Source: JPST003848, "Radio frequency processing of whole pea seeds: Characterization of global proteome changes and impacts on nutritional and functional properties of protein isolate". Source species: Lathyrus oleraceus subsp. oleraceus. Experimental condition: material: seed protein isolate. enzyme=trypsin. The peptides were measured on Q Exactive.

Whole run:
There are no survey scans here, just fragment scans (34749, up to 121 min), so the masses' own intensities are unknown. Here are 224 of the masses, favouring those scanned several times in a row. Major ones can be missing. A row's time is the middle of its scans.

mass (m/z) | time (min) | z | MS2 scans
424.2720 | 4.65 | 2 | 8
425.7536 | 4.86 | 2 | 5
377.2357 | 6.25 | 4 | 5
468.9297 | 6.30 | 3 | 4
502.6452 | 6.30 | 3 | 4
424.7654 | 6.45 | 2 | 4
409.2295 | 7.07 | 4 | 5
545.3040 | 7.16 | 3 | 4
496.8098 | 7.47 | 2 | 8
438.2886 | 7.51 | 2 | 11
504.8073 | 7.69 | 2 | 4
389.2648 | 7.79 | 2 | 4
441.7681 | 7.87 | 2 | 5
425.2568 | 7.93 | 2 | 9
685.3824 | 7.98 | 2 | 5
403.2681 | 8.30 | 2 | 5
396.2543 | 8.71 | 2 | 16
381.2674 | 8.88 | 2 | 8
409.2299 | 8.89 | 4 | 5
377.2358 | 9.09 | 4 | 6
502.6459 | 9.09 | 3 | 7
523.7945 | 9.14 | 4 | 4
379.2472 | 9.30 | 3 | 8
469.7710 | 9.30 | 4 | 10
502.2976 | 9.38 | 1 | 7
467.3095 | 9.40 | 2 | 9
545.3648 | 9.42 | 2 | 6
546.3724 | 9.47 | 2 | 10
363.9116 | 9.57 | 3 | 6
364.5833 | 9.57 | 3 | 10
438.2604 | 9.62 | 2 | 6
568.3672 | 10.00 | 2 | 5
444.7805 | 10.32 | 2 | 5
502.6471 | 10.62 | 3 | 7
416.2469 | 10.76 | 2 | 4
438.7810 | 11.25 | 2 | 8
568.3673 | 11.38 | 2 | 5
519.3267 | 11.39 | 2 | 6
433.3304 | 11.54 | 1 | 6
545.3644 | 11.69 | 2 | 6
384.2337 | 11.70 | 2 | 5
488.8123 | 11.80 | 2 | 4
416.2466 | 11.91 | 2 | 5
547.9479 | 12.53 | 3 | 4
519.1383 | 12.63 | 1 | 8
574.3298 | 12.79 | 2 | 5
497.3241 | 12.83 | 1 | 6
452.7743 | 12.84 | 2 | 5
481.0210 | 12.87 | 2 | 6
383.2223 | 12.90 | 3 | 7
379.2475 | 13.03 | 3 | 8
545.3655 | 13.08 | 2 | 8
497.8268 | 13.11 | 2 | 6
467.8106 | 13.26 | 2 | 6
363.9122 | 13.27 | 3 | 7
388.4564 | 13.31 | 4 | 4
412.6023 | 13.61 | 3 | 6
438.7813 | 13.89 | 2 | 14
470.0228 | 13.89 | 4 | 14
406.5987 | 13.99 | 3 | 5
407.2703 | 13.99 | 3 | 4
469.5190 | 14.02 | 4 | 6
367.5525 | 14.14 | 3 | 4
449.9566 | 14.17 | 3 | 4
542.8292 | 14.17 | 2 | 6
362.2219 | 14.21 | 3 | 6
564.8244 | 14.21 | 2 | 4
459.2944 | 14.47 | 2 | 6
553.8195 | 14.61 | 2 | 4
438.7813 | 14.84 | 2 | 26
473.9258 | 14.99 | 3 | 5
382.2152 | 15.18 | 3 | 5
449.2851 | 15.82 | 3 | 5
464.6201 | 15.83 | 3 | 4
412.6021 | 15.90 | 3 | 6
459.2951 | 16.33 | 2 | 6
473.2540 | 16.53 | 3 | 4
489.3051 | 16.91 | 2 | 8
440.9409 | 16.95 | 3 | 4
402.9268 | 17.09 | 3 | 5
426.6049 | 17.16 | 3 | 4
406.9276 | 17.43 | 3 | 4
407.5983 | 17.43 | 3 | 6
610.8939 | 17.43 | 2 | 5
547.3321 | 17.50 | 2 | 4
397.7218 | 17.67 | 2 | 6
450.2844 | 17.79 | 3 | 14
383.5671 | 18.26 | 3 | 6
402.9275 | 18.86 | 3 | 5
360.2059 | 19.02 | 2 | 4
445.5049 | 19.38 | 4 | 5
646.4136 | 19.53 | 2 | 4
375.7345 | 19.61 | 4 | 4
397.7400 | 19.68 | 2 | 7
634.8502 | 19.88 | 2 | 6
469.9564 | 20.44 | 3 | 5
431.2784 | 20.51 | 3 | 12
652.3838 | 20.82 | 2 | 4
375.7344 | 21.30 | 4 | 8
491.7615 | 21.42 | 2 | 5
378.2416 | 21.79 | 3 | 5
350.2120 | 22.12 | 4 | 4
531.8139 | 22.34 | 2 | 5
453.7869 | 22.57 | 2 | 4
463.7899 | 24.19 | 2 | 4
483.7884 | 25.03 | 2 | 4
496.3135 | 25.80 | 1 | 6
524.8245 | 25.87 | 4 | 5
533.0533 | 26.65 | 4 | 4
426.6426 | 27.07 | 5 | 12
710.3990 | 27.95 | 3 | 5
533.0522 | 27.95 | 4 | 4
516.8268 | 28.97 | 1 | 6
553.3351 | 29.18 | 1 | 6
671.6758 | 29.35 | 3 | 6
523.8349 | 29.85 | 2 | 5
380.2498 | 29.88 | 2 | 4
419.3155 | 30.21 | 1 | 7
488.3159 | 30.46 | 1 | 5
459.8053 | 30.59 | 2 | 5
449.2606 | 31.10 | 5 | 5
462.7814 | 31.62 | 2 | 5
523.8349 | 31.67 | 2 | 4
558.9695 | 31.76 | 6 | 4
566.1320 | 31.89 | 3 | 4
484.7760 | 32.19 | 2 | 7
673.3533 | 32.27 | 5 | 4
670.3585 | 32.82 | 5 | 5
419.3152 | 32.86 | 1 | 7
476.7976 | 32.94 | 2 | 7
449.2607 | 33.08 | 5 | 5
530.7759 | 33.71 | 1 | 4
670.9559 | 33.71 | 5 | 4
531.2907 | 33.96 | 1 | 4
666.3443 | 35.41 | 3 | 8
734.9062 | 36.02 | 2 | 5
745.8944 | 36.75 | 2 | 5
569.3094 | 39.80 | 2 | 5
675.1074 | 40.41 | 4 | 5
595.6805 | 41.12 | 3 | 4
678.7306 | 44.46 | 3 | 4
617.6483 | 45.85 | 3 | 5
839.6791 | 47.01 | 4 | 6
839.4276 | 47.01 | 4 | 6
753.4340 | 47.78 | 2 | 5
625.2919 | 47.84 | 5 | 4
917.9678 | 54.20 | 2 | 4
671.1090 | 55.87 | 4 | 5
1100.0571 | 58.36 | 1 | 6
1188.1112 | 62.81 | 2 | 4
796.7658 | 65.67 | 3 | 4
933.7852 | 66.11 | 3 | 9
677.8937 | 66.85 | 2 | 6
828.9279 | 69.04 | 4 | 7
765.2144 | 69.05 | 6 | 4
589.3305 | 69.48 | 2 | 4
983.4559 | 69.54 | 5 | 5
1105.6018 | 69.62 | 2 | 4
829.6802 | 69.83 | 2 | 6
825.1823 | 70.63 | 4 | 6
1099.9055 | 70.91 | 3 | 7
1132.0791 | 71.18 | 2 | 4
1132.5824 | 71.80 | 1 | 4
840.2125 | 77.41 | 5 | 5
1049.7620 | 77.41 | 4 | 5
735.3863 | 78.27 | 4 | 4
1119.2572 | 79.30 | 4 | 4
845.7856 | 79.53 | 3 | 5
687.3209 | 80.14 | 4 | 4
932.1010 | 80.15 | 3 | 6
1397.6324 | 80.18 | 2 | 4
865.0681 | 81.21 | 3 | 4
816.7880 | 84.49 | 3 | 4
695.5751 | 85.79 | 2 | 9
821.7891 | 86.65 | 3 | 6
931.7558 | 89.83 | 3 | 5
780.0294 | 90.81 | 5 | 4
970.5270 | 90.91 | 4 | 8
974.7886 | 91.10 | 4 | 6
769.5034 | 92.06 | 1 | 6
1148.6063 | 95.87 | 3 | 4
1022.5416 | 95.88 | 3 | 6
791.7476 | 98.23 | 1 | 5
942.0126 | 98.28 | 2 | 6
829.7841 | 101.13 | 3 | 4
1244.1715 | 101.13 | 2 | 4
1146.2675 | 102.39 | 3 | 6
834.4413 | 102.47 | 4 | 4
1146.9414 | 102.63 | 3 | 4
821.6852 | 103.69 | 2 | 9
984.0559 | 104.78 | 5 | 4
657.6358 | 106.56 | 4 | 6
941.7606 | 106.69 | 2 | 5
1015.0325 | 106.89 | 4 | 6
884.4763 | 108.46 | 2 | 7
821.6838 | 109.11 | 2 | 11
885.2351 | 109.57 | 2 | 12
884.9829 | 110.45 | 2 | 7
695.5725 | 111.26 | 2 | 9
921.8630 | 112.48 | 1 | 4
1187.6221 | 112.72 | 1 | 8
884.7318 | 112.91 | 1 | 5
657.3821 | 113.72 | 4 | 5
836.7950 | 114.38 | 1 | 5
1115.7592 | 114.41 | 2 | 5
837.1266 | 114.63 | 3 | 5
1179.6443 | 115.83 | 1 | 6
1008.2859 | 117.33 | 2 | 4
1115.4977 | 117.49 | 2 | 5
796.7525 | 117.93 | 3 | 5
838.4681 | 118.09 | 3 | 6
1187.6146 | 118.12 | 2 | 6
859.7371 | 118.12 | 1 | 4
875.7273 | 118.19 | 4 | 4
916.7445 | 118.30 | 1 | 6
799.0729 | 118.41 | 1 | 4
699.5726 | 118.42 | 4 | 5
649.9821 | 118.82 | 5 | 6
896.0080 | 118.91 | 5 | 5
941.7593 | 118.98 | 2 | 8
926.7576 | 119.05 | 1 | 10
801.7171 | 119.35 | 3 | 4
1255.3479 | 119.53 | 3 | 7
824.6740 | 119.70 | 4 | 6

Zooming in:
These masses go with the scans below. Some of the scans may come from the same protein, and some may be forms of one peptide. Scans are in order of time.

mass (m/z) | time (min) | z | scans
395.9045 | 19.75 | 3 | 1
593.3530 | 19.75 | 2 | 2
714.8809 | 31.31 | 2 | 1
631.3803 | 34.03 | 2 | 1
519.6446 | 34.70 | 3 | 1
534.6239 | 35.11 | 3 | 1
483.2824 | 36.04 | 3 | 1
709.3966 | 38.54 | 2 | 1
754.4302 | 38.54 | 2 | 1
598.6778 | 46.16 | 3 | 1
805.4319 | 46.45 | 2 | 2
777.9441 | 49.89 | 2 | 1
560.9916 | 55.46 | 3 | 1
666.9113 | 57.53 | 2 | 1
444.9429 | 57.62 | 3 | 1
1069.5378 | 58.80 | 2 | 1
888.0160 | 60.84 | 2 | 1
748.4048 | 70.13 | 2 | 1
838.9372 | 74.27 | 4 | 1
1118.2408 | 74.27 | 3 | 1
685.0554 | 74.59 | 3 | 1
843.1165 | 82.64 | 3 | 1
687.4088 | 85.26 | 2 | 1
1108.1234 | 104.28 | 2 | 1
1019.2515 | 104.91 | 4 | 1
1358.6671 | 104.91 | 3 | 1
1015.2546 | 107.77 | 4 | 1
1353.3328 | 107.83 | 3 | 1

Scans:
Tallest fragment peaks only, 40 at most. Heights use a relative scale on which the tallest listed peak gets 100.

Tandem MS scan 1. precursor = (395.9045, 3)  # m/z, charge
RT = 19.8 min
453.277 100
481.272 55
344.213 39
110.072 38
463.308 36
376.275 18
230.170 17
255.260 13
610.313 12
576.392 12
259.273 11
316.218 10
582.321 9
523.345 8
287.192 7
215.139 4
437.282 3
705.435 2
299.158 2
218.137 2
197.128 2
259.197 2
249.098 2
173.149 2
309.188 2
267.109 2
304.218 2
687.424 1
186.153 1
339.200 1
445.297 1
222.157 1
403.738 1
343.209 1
Rank 1: [TMT6plex]-GGHELSK[TMT6plex]
Assignment confidence: confident, 99%
Marked peaks:
Imm-H	110.072
cleaved tag	230.170
int(HE-H2O)	249.098
a1	259.197
int(HE)	267.109
b1	287.192
a2	316.218
b2	344.213
y1	376.275
y2-H2O	445.297
a3	453.277
y2	463.308
b3	481.272
y3	576.392
a4	582.321
b4	610.313
y4-H2O	687.424
y4	705.435

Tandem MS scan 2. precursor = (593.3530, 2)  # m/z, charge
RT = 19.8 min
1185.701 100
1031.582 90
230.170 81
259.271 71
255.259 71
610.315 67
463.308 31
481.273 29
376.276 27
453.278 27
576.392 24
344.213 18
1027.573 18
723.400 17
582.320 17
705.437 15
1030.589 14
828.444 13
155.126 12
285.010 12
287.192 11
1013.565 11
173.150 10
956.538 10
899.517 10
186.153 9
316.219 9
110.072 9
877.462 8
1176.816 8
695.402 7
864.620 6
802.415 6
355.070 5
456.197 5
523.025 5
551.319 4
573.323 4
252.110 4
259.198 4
Same neutral mass as scan 1, in a different charge state and at about the same time. Recurring here: that scan's b1, b2, b3, b4, y1, y2, y3 and y4.
Rank 1: [TMT6plex]-GGHELSK[TMT6plex]
Assignment confidence: confident, 99%
Marked peaks:
Imm-H	110.072
cleaved tag	230.170
a1	259.198
b1	287.192
a2	316.219
b2	344.213
y1	376.276
a3	453.278
y2	463.308
b3	481.273
y3	576.392
a4	582.320
b4	610.315
a5	695.402
y4	705.437
b5	723.400
y6	899.517
precursor	1185.701

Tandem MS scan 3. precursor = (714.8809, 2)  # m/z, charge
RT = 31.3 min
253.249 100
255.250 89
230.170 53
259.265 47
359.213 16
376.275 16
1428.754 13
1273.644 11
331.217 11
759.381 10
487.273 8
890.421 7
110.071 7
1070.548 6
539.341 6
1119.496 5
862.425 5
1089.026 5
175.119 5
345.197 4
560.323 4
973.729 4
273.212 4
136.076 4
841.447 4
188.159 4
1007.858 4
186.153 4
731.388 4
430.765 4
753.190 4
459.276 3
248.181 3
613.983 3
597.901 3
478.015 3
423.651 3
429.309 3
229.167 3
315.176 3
Rank 1: [TMT6plex]-EQTGNMYK[TMT6plex]
Assignment confidence: confident, 99%
Marked peaks:
Imm-Y	136.076
cleaved tag	230.170
a1	331.217
b1	359.213
y1	376.275
a2	459.276
b2	487.273
y2	539.341
a3	560.323
a5	731.388
b5	759.381
y5	841.447
a6	862.425
b6	890.421
y7	1070.548
precursor	1428.754

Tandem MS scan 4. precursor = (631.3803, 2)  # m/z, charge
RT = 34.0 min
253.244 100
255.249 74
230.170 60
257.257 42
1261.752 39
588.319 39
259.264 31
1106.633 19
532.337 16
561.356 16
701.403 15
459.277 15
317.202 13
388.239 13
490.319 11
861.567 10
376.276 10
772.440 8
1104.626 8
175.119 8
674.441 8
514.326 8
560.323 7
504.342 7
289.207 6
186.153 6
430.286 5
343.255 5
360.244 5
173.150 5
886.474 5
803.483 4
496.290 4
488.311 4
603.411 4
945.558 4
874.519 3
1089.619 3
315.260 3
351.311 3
Rank 1: [TMT6plex]-SAAEIANK[TMT6plex]
Assignment confidence: confident, 99%
Marked peaks:
cleaved tag	230.170
a1	289.207
b1	317.202
a2	360.244
y1	376.276
b2	388.239
b3	459.277
y2	490.319
a4	560.323
y3	561.356
b4	588.319
y4	674.441
b5	701.403
b6	772.440
y5	803.483
y6	874.519
y7	945.558
precursor	1261.752

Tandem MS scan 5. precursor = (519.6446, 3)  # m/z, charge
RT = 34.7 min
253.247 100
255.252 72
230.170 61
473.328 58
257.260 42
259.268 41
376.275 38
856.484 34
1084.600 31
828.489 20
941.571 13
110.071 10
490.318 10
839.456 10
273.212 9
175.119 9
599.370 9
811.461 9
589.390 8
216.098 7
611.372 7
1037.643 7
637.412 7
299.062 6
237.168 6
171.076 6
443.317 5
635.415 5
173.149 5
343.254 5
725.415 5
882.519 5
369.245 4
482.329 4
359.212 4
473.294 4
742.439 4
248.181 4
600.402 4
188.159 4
Rank 1: [TMT6plex]-RLEGGNLDPK[TMT6plex]
Assignment confidence: probable, 85%
Other candidates: none of these (unlikely, 15%)
Marked peaks:
cleaved tag	230.170
y2++	237.168
y1	376.275
y2	473.328
b2-NH3	482.329
a3	600.402
b3-NH3	611.372
b5-NH3	725.415
b5	742.439
a6	828.489
b6-NH3	839.456
b6	856.484
b8	1084.600

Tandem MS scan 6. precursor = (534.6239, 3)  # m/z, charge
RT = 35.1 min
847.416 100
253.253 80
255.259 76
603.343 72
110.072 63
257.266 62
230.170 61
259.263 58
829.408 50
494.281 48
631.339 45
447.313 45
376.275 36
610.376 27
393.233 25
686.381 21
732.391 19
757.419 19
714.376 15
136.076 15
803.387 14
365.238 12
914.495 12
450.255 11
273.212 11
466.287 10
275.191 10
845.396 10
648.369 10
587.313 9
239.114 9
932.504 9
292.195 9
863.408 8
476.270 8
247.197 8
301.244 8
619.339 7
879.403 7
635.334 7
Rank 1: unassigned

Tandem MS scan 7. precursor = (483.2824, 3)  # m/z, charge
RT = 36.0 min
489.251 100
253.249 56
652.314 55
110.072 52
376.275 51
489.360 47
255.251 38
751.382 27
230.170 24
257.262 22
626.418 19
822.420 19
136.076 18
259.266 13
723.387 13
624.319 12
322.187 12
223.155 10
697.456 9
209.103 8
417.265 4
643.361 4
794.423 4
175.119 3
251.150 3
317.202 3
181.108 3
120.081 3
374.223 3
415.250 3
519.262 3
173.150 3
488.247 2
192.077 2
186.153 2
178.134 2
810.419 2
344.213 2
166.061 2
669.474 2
Rank 1: [TMT6plex]-SGDYVAHIK[TMT6plex]
Assignment confidence: confident, 99%
Marked peaks:
Imm-H	110.072
Imm-Y	136.076
int(AH-CO)	181.108
int(AH)	209.103
int(HI-CO)	223.155
cleaved tag	230.170
int(HI)	251.150
b1	317.202
int(AHI)	322.187
b2	374.223
y1	376.275
b3	489.251
y2	489.360
a4	624.319
y3	626.418
b4	652.314
y4	697.456
a5	723.387
b5	751.382
a6	794.423
b6	822.420

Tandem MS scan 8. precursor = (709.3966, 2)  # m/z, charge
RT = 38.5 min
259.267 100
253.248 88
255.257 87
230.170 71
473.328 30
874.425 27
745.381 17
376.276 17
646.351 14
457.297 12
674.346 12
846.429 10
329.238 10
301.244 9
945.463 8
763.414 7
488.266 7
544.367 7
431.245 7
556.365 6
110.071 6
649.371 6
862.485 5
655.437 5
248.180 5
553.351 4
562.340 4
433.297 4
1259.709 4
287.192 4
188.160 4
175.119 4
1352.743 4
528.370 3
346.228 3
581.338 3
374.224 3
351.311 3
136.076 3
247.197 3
Rank 1: [TMT6plex]-GSGGWAEAPK[TMT6plex]
Assignment confidence: confident, 99%
Marked peaks:
cleaved tag	230.170
b1	287.192
a2	346.228
b2	374.224
y1	376.276
b3	431.245
y2	473.328
b4	488.266
y3	544.367
a5	646.351
b5	674.346
b6	745.381
a7	846.429
b7	874.425
b8	945.463
Probable second peptide in the scan: [TMT6plex]-VQVVNSEGK[TMT6plex], 2+, precursor 709.42. Ions: y2 433.297, b2 457.297, b3 556.365, y3 562.340, y4 649.371, b4 655.437, y5 763.414, y6 862.485

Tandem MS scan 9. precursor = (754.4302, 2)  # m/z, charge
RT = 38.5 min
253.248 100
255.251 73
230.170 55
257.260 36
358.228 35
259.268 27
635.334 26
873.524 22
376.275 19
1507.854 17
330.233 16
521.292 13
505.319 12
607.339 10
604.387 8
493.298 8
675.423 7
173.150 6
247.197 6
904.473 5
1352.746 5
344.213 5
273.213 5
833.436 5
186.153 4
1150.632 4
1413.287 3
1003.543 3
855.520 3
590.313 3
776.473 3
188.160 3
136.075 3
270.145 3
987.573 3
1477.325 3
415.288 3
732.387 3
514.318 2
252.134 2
Rank 1: [TMT6plex]-QYNPTAVEK[TMT6plex]
Assignment confidence: confident, 99%
Marked peaks:
Imm-Y	136.075
cleaved tag	230.170
int(PTA-H2O)	252.134
int(PTA)	270.145
a1	330.233
b1	358.228
y1	376.275
a2	493.298
y2	505.319
b2	521.292
y3	604.387
a3	607.339
b3	635.334
y4	675.423
b4	732.387
y5	776.473
b5	833.436
y6-H2O	855.520
y6	873.524
b6	904.473
y7	987.573
b7	1003.543
y8	1150.632
precursor	1507.854

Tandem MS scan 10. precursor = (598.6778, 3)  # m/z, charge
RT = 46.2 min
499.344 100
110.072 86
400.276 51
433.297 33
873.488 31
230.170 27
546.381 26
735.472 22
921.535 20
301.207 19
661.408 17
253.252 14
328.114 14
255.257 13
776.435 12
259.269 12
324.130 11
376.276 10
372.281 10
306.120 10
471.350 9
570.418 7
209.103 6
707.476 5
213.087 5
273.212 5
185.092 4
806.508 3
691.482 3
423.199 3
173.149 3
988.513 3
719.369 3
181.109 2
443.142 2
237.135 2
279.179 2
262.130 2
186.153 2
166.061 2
Rank 1: [TMT6plex]-AVVVHADPDDLGK[TMT6plex]
Assignment confidence: confident, 99%
Marked peaks:
Imm-H	110.072
int(HA-CO)	181.109
int(DP-CO)	185.092
int(HA)	209.103
int(DP)	213.087
cleaved tag	230.170
int(VH)	237.135
a1	273.212
b1	301.207
int(HAD)	324.130
int(DPD)	328.114
a2	372.281
y1	376.276
b2	400.276
int(VHAD)	423.199
y2	433.297
int(DPDD)	443.142
a3	471.350
b3	499.344
y3	546.381
y4	661.408
a5	707.476
b5	735.472
y5	776.435
b6	806.508
y6	873.488
b7	921.535
y7	988.513

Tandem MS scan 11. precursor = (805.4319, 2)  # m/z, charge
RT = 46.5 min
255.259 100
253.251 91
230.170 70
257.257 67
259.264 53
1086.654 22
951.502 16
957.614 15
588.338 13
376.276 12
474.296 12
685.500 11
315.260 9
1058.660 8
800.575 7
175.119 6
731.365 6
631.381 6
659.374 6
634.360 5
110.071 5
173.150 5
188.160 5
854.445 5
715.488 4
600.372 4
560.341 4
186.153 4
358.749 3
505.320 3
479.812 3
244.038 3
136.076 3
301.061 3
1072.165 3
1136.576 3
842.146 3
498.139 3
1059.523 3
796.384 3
Rank 1: [TMT6plex]-IMNAPGYEEK[TMT6plex]
Assignment confidence: probable, 90%
Marked peaks:
Imm-Y	136.076
cleaved tag	230.170
a1	315.260
y1	376.276
b2	474.296
y2	505.320
a3	560.341
b3	588.338
a4	631.381
y3	634.360
b4	659.374
y5	854.445
y6	951.502
y8	1136.576

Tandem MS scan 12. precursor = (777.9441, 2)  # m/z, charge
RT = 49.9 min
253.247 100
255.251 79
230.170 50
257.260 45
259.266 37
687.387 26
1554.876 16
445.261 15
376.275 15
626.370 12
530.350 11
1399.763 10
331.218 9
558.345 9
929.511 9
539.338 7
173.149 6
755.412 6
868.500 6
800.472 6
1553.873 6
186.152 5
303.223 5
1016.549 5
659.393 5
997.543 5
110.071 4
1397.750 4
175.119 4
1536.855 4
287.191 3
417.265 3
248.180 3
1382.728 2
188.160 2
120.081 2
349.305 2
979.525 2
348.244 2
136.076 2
Rank 1: [TMT6plex]-TNLELESYK[TMT6plex]
Assignment confidence: confident, 99%
Marked peaks:
Imm-Y	136.076
cleaved tag	230.170
a1	303.223
b1	331.218
y1	376.275
a2	417.265
b2	445.261
a3	530.350
y2	539.338
b3	558.345
y3	626.370
a4	659.393
b4	687.387
y4	755.412
b5	800.472
y5	868.500
b6	929.511
y6-H2O	979.525
y6	997.543
b7	1016.549
precursor	1554.876

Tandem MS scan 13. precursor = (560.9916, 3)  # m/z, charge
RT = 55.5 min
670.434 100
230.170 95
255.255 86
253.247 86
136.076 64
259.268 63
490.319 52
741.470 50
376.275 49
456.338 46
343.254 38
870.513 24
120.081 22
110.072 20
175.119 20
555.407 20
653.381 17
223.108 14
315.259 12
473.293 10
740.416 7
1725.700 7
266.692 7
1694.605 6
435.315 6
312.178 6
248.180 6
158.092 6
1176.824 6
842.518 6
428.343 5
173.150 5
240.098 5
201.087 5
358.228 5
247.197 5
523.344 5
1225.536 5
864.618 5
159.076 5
Rank 1: [TMT6plex]-LIVDAEASYNK[TMT6plex]
Assignment confidence: confident, 99%
Marked peaks:
Imm-Y	136.076
int(AS)	159.076
int(AE)	201.087
cleaved tag	230.170
a1	315.259
b1	343.254
y1	376.275
a2	428.343
b2	456.338
y2-NH3	473.293
y2	490.319
b3	555.407
y3	653.381
b4	670.434
y4	740.416
b5	741.470
a6	842.518
b6	870.513

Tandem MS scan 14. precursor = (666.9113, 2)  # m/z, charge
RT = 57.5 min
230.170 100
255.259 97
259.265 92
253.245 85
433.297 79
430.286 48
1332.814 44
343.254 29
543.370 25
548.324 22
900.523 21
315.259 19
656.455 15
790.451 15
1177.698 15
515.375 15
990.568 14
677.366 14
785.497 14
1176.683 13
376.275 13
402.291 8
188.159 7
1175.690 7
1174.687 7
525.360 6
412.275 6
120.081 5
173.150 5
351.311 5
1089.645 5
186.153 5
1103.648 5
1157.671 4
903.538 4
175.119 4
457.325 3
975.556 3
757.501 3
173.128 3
Rank 1: [TMT6plex]-LSILEDGK[TMT6plex]
Assignment confidence: confident, 99%
Marked peaks:
cleaved tag	230.170
a1	315.259
b1	343.254
y1	376.275
a2	402.291
b2-H2O	412.275
b2	430.286
y2	433.297
a3	515.375
b3-H2O	525.360
b3	543.370
y3	548.324
b4	656.455
y4	677.366
a5	757.501
b5	785.497
y5	790.451
b6	900.523
y6	903.538
y7	990.568
precursor	1332.814

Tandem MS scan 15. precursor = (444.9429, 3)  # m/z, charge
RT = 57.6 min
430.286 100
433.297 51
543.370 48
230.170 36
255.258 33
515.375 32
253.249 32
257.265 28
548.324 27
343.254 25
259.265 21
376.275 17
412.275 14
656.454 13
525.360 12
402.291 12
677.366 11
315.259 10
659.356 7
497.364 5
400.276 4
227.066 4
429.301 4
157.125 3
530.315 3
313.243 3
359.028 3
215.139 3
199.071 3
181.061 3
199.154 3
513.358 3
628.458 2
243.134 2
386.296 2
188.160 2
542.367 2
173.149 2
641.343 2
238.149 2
The same neutral mass as scan 14, in a different charge state and at about the same time. Shared peaks include that scan's b1, b2, b3, b4, y1, y2, y3 and y4.
Rank 1: [TMT6plex]-LSILEDGK[TMT6plex]
Assignment confidence: confident, 99%
Marked peaks:
int(LE-CO)	215.139
cleaved tag	230.170
int(LE)	243.134
a1	315.259
b1	343.254
y1	376.275
a2	402.291
b2-H2O	412.275
b2	430.286
y2	433.297
a3	515.375
b3-H2O	525.360
y3-H2O	530.315
b3	543.370
y3	548.324
a4	628.458
b4	656.454
y4-H2O	659.356
y4	677.366

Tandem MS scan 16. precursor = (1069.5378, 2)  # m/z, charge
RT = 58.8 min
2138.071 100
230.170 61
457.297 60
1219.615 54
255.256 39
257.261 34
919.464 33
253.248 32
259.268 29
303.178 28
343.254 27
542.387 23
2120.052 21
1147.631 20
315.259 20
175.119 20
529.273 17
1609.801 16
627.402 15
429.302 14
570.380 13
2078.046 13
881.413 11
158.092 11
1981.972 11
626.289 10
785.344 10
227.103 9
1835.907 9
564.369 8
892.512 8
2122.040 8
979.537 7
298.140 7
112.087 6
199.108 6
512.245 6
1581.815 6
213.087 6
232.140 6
Rank 1: no reliable match

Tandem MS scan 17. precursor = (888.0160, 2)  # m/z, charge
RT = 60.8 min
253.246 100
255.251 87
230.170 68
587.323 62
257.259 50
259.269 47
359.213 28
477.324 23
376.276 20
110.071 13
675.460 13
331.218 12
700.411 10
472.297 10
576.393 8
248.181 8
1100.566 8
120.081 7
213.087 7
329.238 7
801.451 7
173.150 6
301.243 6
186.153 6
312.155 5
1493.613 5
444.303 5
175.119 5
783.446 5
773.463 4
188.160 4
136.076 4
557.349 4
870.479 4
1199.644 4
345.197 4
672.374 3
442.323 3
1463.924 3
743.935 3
Rank 1: [TMT6plex]-ELDLTSPDVVTK[TMT6plex]
Assignment confidence: confident, 99%
Marked peaks:
cleaved tag	230.170
int(PDV)	312.155
a1	331.218
b1	359.213
y1	376.276
a2	444.303
b2	472.297
y2	477.324
y3	576.393
b3	587.323
y4	675.460
b4	700.411
y5-NH3	773.463
b5-H2O	783.446
b5	801.451
b6-H2O	870.479
b8	1100.566
b9	1199.644

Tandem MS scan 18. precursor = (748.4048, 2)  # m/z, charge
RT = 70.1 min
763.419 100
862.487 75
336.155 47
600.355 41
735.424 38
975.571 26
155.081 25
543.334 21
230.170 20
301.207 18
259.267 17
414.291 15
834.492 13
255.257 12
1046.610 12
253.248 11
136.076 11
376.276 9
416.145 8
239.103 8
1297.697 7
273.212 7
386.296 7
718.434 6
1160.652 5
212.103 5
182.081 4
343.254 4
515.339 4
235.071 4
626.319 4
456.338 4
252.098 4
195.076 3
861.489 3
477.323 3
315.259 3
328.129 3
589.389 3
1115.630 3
Rank 1: [TMT6plex]-AIEGYVLANPGY
Assignment confidence: confident, 99%
Marked peaks:
Imm-Y	136.076
int(PG)	155.081
y1	182.081
int(NP)	212.103
cleaved tag	230.170
y2	239.103
a1	273.212
b1	301.207
y3	336.155
a2	386.296
b2	414.291
a3	515.339
b3	543.334
b4	600.355
a5	735.424
b5	763.419
a6	834.492
b6	862.487
b7	975.571
b8	1046.610
b9	1160.652
b11-NH3	1297.697

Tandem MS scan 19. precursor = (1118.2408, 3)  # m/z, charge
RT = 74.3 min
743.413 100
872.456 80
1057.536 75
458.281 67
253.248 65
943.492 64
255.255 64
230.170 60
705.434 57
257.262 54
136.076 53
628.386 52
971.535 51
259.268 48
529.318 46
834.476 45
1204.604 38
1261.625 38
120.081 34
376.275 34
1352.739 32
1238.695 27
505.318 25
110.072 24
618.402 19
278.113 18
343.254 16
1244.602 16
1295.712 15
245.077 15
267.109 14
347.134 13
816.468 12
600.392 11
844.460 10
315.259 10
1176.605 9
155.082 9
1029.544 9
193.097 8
Rank 1: [TMT6plex]-LDAVDEANFGYNYSLVGGPGLHESLEK[TMT6plex]
Assignment confidence: confident, 99%
Marked peaks:
Imm-H	110.072
Imm-F	120.081
Imm-Y	136.076
int(GP)	155.082
cleaved tag	230.170
int(DE)	245.077
int(HE)	267.109
int(YN)	278.113
a1	315.259
b1	343.254
y1	376.275
b2	458.281
y2	505.318
b3	529.318
y3-H2O	600.392
y3	618.402
b4	628.386
y4	705.434
b5	743.413
y5-H2O	816.468
y5	834.476
a6	844.460
b6	872.456
b7	943.492
y6	971.535
a8	1029.544
b8	1057.536
a9	1176.605
b9	1204.604
y9	1238.695
b10-NH3	1244.602
b10	1261.625
y10	1295.712
y11	1352.739

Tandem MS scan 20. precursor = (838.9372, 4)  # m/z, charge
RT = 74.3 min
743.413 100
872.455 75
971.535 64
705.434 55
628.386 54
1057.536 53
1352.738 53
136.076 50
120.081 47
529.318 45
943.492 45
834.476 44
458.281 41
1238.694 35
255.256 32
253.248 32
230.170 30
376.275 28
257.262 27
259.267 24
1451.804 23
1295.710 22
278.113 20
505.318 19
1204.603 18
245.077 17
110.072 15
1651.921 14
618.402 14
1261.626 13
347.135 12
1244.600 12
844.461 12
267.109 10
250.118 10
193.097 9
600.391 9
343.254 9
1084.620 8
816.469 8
The same neutral mass as scan 19, at another charge and at about the same time. Shared peaks include scan 19's y2, y3, y4, y5, y6, y9, y10 and y11.
Rank 1: [TMT6plex]-LDAVDEANFGYNYSLVGGPGLHESLEK[TMT6plex]
Assignment confidence: confident, 99%
Marked peaks:
Imm-H	110.072
Imm-F	120.081
Imm-Y	136.076
cleaved tag	230.170
int(DE)	245.077
int(YN-CO)	250.118
int(HE)	267.109
int(YN)	278.113
b1	343.254
y1	376.275
b2	458.281
y2	505.318
b3	529.318
y3-H2O	600.391
y3	618.402
b4	628.386
y4	705.434
b5	743.413
y5-H2O	816.469
y5	834.476
a6	844.461
b6	872.455
b7	943.492
y6	971.535
b8	1057.536
y7	1084.620
b9	1204.603
y9	1238.694
b10-NH3	1244.600
b10	1261.626
y10	1295.710
y11	1352.738
y12	1451.804
y14	1651.921

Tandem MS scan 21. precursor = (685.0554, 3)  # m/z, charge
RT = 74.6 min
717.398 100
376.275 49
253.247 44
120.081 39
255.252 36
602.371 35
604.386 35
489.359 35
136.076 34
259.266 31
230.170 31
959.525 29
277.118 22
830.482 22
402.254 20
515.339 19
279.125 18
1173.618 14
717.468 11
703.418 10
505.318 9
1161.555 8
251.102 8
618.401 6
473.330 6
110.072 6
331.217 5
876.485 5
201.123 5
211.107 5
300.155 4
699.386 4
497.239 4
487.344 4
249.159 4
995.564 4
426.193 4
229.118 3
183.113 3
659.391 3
Rank 1: [TMT6plex]-TAISDIEVDYIDIK[TMT6plex]
Assignment confidence: confident, 99%
Marked peaks:
Imm-Y	136.076
int(IS-H2O)	183.113
int(IS)	201.123
int(DI)	229.118
cleaved tag	230.170
b1	331.217
y1	376.275
b2	402.254
a3	487.344
y2	489.359
b3	515.339
b4	602.371
y3	604.386
b5-H2O	699.386
b5	717.398
y4	717.468
b6	830.482
b7	959.525
y6	995.564
b9	1173.618

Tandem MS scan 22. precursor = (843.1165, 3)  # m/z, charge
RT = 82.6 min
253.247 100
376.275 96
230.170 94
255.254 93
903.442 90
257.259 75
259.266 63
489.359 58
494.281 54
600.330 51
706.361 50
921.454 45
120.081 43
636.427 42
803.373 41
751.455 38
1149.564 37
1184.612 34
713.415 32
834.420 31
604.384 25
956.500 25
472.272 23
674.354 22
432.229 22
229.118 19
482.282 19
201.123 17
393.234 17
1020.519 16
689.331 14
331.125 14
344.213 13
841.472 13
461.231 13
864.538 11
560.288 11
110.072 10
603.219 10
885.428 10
Rank 1: [TMT6plex]-YTPDQSVELTNDAIDFLK[TMT6plex]
Assignment confidence: confident, 99%
Marked peaks:
Imm-F	120.081
int(VE-CO)	201.123
int(VE)	229.118
cleaved tag	230.170
int(DQS)	331.125
y1	376.275
b1	393.234
y2	489.359
b2	494.281
y3	636.427
b4	706.361
y4	751.455
b5	834.420
y5	864.538
b6-H2O	903.442
b6	921.454
b7	1020.519
b8	1149.564

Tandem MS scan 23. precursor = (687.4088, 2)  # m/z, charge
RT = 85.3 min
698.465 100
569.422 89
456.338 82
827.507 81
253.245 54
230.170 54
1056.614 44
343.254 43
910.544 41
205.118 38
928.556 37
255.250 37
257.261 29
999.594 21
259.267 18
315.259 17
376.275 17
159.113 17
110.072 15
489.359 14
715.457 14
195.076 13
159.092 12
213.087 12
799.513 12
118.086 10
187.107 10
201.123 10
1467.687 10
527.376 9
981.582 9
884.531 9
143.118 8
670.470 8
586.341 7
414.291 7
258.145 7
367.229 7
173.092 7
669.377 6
Rank 1: [TMT6plex]-LLLEETAGLSV
Assignment confidence: confident, 99%
Marked peaks:
y1	118.086
int(TA)	173.092
y2-H2O	187.107
int(LS)	201.123
y2	205.118
cleaved tag	230.170
int(GLS)	258.145
a1	315.259
b1	343.254
b2	456.338
b3	569.422
a4	670.470
b4	698.465
a5	799.513
b5	827.507
b6-H2O	910.544
b6	928.556
b7-H2O	981.582
b7	999.594
b8	1056.614

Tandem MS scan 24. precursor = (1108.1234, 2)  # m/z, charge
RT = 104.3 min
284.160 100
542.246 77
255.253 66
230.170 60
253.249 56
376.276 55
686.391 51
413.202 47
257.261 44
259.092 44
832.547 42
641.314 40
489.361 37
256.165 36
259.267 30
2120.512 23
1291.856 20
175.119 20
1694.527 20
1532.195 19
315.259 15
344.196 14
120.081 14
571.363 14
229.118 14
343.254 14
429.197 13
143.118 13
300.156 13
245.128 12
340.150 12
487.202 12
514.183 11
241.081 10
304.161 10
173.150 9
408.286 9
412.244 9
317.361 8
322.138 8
Rank 1: [Acetyl]-AGIEEVELLGSVGSPFVIK[TMT6plex]
Assignment confidence: probable, 85%
Other candidates: none of these (unlikely, 15%)
Marked peaks:
Imm-F	120.081
cleaved tag	230.170
a3	256.165
b3	284.160
int(GIE)	300.156
int(PFV)	344.196
y1	376.276
b4	413.202
int(GIEE)	429.197
int(EEVE)	487.202
y2	489.361
b5	542.246
b6	641.314
y5	832.547

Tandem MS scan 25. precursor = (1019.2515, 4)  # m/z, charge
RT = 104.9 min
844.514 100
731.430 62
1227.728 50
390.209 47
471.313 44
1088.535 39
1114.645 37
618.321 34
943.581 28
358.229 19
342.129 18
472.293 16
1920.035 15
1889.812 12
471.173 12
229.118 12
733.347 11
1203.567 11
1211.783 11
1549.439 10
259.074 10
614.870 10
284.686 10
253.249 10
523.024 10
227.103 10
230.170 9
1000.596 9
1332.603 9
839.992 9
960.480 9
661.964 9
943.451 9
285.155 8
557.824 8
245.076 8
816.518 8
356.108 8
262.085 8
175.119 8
Rank 1: [TMT6plex]-QLPYLVGNIVEILEM[Oxidation]NPEDEAEEDGANIDLDSQR
Assignment confidence: probable, 90%
Marked peaks:
y1	175.119
int(PE)	227.103
int(VE)	229.118
cleaved tag	230.170
int(ED)	245.076
int(M[Oxidation]N)	262.085
int(GNI)	285.155
int(PED)	342.129
b1	358.229
y3	390.209
int(PEDE)	471.173
b2	471.313
y5	618.321
b4	731.430
y6	733.347
a5	816.518
b5	844.514
y8-NH3	943.451
b6	943.581
y8	960.480
b7	1000.596
y10	1088.535
b8	1114.645
y11	1203.567
b9	1227.728
y12	1332.603

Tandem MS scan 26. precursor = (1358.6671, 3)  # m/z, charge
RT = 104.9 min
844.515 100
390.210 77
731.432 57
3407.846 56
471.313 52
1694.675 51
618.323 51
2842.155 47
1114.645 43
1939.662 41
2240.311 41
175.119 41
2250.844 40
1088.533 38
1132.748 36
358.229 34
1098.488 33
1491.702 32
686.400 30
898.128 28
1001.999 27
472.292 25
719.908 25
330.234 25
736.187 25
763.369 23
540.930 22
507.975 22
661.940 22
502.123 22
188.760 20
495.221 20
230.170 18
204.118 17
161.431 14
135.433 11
Same neutral mass as scan 25, in a different charge state and at about the same time. Shared peaks include that scan's b2, b4, b5, b8, y1, y3, y5 and y10.
Rank 1: [TMT6plex]-QLPYLVGNIVEILEM[Oxidation]NPEDEAEEDGANIDLDSQR
Assignment confidence: probable, 90%
Marked peaks:
y1	175.119
cleaved tag	230.170
a1	330.234
b1	358.229
y3	390.210
b2	471.313
y5	618.323
b4	731.432
b5	844.515
y10	1088.533
b8	1114.645

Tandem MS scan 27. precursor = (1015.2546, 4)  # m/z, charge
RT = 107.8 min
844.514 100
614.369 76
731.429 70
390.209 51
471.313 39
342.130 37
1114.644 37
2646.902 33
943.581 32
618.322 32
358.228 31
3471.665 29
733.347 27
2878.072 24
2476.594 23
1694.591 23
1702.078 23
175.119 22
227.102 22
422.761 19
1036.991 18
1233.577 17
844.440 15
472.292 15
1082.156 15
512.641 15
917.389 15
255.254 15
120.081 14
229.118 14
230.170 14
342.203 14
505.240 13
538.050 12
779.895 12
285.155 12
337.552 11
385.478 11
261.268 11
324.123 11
Against scan 25, the neutral mass is about 15.99 Da lighter. The peaks in common include scan 25's b4, b5, b6, b8, y1, y3, y5 and y6.
Rank 1: [TMT6plex]-QLPYLVGNIVEILEMNPEDEAEEDGANIDLDSQR
Assignment confidence: probable, 90%
Marked peaks:
y1	175.119
int(PE)	227.102
int(VE)	229.118
cleaved tag	230.170
int(GNI)	285.155
int(PED)	342.130
int(IVE)	342.203
b1	358.228
y3	390.209
b2	471.313
y4	505.240
y5	618.322
b4	731.429
y6	733.347
b5	844.514
b6	943.581
b8	1114.644

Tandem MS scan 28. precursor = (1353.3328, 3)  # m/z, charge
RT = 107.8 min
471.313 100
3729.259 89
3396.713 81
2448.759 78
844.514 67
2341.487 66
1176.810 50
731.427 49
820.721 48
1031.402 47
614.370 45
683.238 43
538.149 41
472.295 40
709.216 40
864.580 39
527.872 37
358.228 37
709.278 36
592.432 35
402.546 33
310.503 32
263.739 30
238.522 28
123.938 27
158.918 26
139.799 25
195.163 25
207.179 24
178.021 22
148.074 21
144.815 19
Same neutral mass as scan 27, in a different charge state and at about the same time. The peaks in common include that scan's b1, b2, b4 and b5.
Rank 1: [TMT6plex]-QLPYLVGNIVEILEMNPEDEAEEDGANIDLDSQR
Assignment confidence: possible, 60%
Other candidates: none of these (possible, 40%)
Marked peaks:
b1	358.228
b2	471.313
b4	731.427
b5	844.514

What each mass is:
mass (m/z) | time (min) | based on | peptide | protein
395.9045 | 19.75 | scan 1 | [TMT6plex]-GGHELSK[TMT6plex] | SODCC
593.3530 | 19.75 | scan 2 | [TMT6plex]-GGHELSK[TMT6plex] | SODCC
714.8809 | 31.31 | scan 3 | [TMT6plex]-EQTGNMYK[TMT6plex] | ERBB-3 BINDING PROTEIN 1 (A0A9D4X406)
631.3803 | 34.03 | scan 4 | [TMT6plex]-SAAEIANK[TMT6plex] | ERBB-3 BINDING PROTEIN 1 (A0A9D4X406)
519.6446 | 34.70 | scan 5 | [TMT6plex]-RLEGGNLDPK[TMT6plex] | Valine--tRNA ligase, mitochondrial (A0A9D4WEE0)
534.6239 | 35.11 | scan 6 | unknown | -
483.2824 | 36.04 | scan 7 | [TMT6plex]-SGDYVAHIK[TMT6plex] | ERBB-3 BINDING PROTEIN 1 (A0A9D4X406)
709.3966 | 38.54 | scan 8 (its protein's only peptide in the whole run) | [TMT6plex]-GSGGWAEAPK[TMT6plex] | Uncharacterized protein (A0A9D4Y792) (rests on one peptide)
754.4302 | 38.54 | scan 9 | [TMT6plex]-QYNPTAVEK[TMT6plex] | Valine--tRNA ligase, mitochondrial (A0A9D4WEE0)
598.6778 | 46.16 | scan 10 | [TMT6plex]-AVVVHADPDDLGK[TMT6plex] | SODCC
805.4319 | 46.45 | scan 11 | [TMT6plex]-IMNAPGYEEK[TMT6plex] | Valine--tRNA ligase, mitochondrial (A0A9D4WEE0)
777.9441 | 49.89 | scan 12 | [TMT6plex]-TNLELESYK[TMT6plex] | TATA-binding protein (A0A9D5H0W8)
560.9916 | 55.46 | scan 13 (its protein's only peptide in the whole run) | [TMT6plex]-LIVDAEASYNK[TMT6plex] | NADH dehydrogenase [ubiquinone] 1 beta subcomplex subunit 9 (A0A9D5A8Y8) (rests on one peptide)
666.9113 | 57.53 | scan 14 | [TMT6plex]-LSILEDGK[TMT6plex] | ABA-responsive protein ABR17 (Q06931)
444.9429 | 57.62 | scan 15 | [TMT6plex]-LSILEDGK[TMT6plex] | ABA-responsive protein ABR17 (Q06931)
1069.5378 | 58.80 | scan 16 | unknown | -
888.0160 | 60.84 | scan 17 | [TMT6plex]-ELDLTSPDVVTK[TMT6plex] | ERBB-3 BINDING PROTEIN 1 (A0A9D4X406)
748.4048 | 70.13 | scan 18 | [TMT6plex]-AIEGYVLANPGY | ABA-responsive protein ABR17 (Q06931)
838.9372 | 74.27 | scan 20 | [TMT6plex]-LDAVDEANFGYNYSLVGGPGLHESLEK[TMT6plex] | ABA-responsive protein ABR17 (Q06931)
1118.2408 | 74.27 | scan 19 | [TMT6plex]-LDAVDEANFGYNYSLVGGPGLHESLEK[TMT6plex] | ABA-responsive protein ABR17 (Q06931)
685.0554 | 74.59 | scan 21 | [TMT6plex]-TAISDIEVDYIDIK[TMT6plex] | Valine--tRNA ligase, mitochondrial (A0A9D4WEE0)
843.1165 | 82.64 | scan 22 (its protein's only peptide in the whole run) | [TMT6plex]-YTPDQSVELTNDAIDFLK[TMT6plex] | Mitochondrial Rho GTPase (A0A9D5A853) (rests on one peptide)
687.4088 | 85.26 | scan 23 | [TMT6plex]-LLLEETAGLSV | Valine--tRNA ligase, mitochondrial (A0A9D4WEE0)
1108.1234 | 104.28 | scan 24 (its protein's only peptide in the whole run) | [Acetyl]-AGIEEVELLGSVGSPFVIK[TMT6plex] | glutathione transferase (A0A9D4Y3Q4) (rests on one peptide)
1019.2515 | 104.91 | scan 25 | [TMT6plex]-QLPYLVGNIVEILEM[Oxidation]NPEDEAEEDGANIDLDSQR | TATA-binding protein (A0A9D5H0W8)
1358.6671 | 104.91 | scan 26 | [TMT6plex]-QLPYLVGNIVEILEM[Oxidation]NPEDEAEEDGANIDLDSQR | TATA-binding protein (A0A9D5H0W8)
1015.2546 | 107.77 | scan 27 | [TMT6plex]-QLPYLVGNIVEILEMNPEDEAEEDGANIDLDSQR | TATA-binding protein (A0A9D5H0W8)
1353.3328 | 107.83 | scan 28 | [TMT6plex]-QLPYLVGNIVEILEMNPEDEAEEDGANIDLDSQR (uncertain) | TATA-binding protein (A0A9D5H0W8), if the peptide is right

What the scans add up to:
- Scans 1, 2 and 10: 2 peptides of Superoxide dismutase [Cu-Zn] (SODCC, Q02610). These scans cover residues 115-134 of its 152 residues.
- Scans 3, 4, 7 and 17: 4 peptides of ERBB-3 BINDING PROTEIN 1 (KIW84_056729, A0A9D4X406). These scans cover residues 10-21, 24-31, 59-66 and 308-316 of its 396 residues.
- Scans 5, 9, 11, 21 and 23: 5 peptides of Valine--tRNA ligase, mitochondrial (KIW84_065453, A0A9D4WEE0). These scans cover residues 95-103, 272-285, 677-686, 1008-1017 and 1037-1047 of its 1047 residues.
- Scans 12, 25, 26 and 27: 2 peptides of TATA-binding protein (KIW84_015806, A0A9D5H0W8). These scans cover residues 45-53 and 68-101 of its 423 residues. Scan 28 may belong here too.
- Scans 14, 15, 18, 19 and 20: 3 peptides of ABA-responsive protein ABR17 (Q06931). These scans cover residues 56-63, 71-97 and 146-157 of its 157 residues.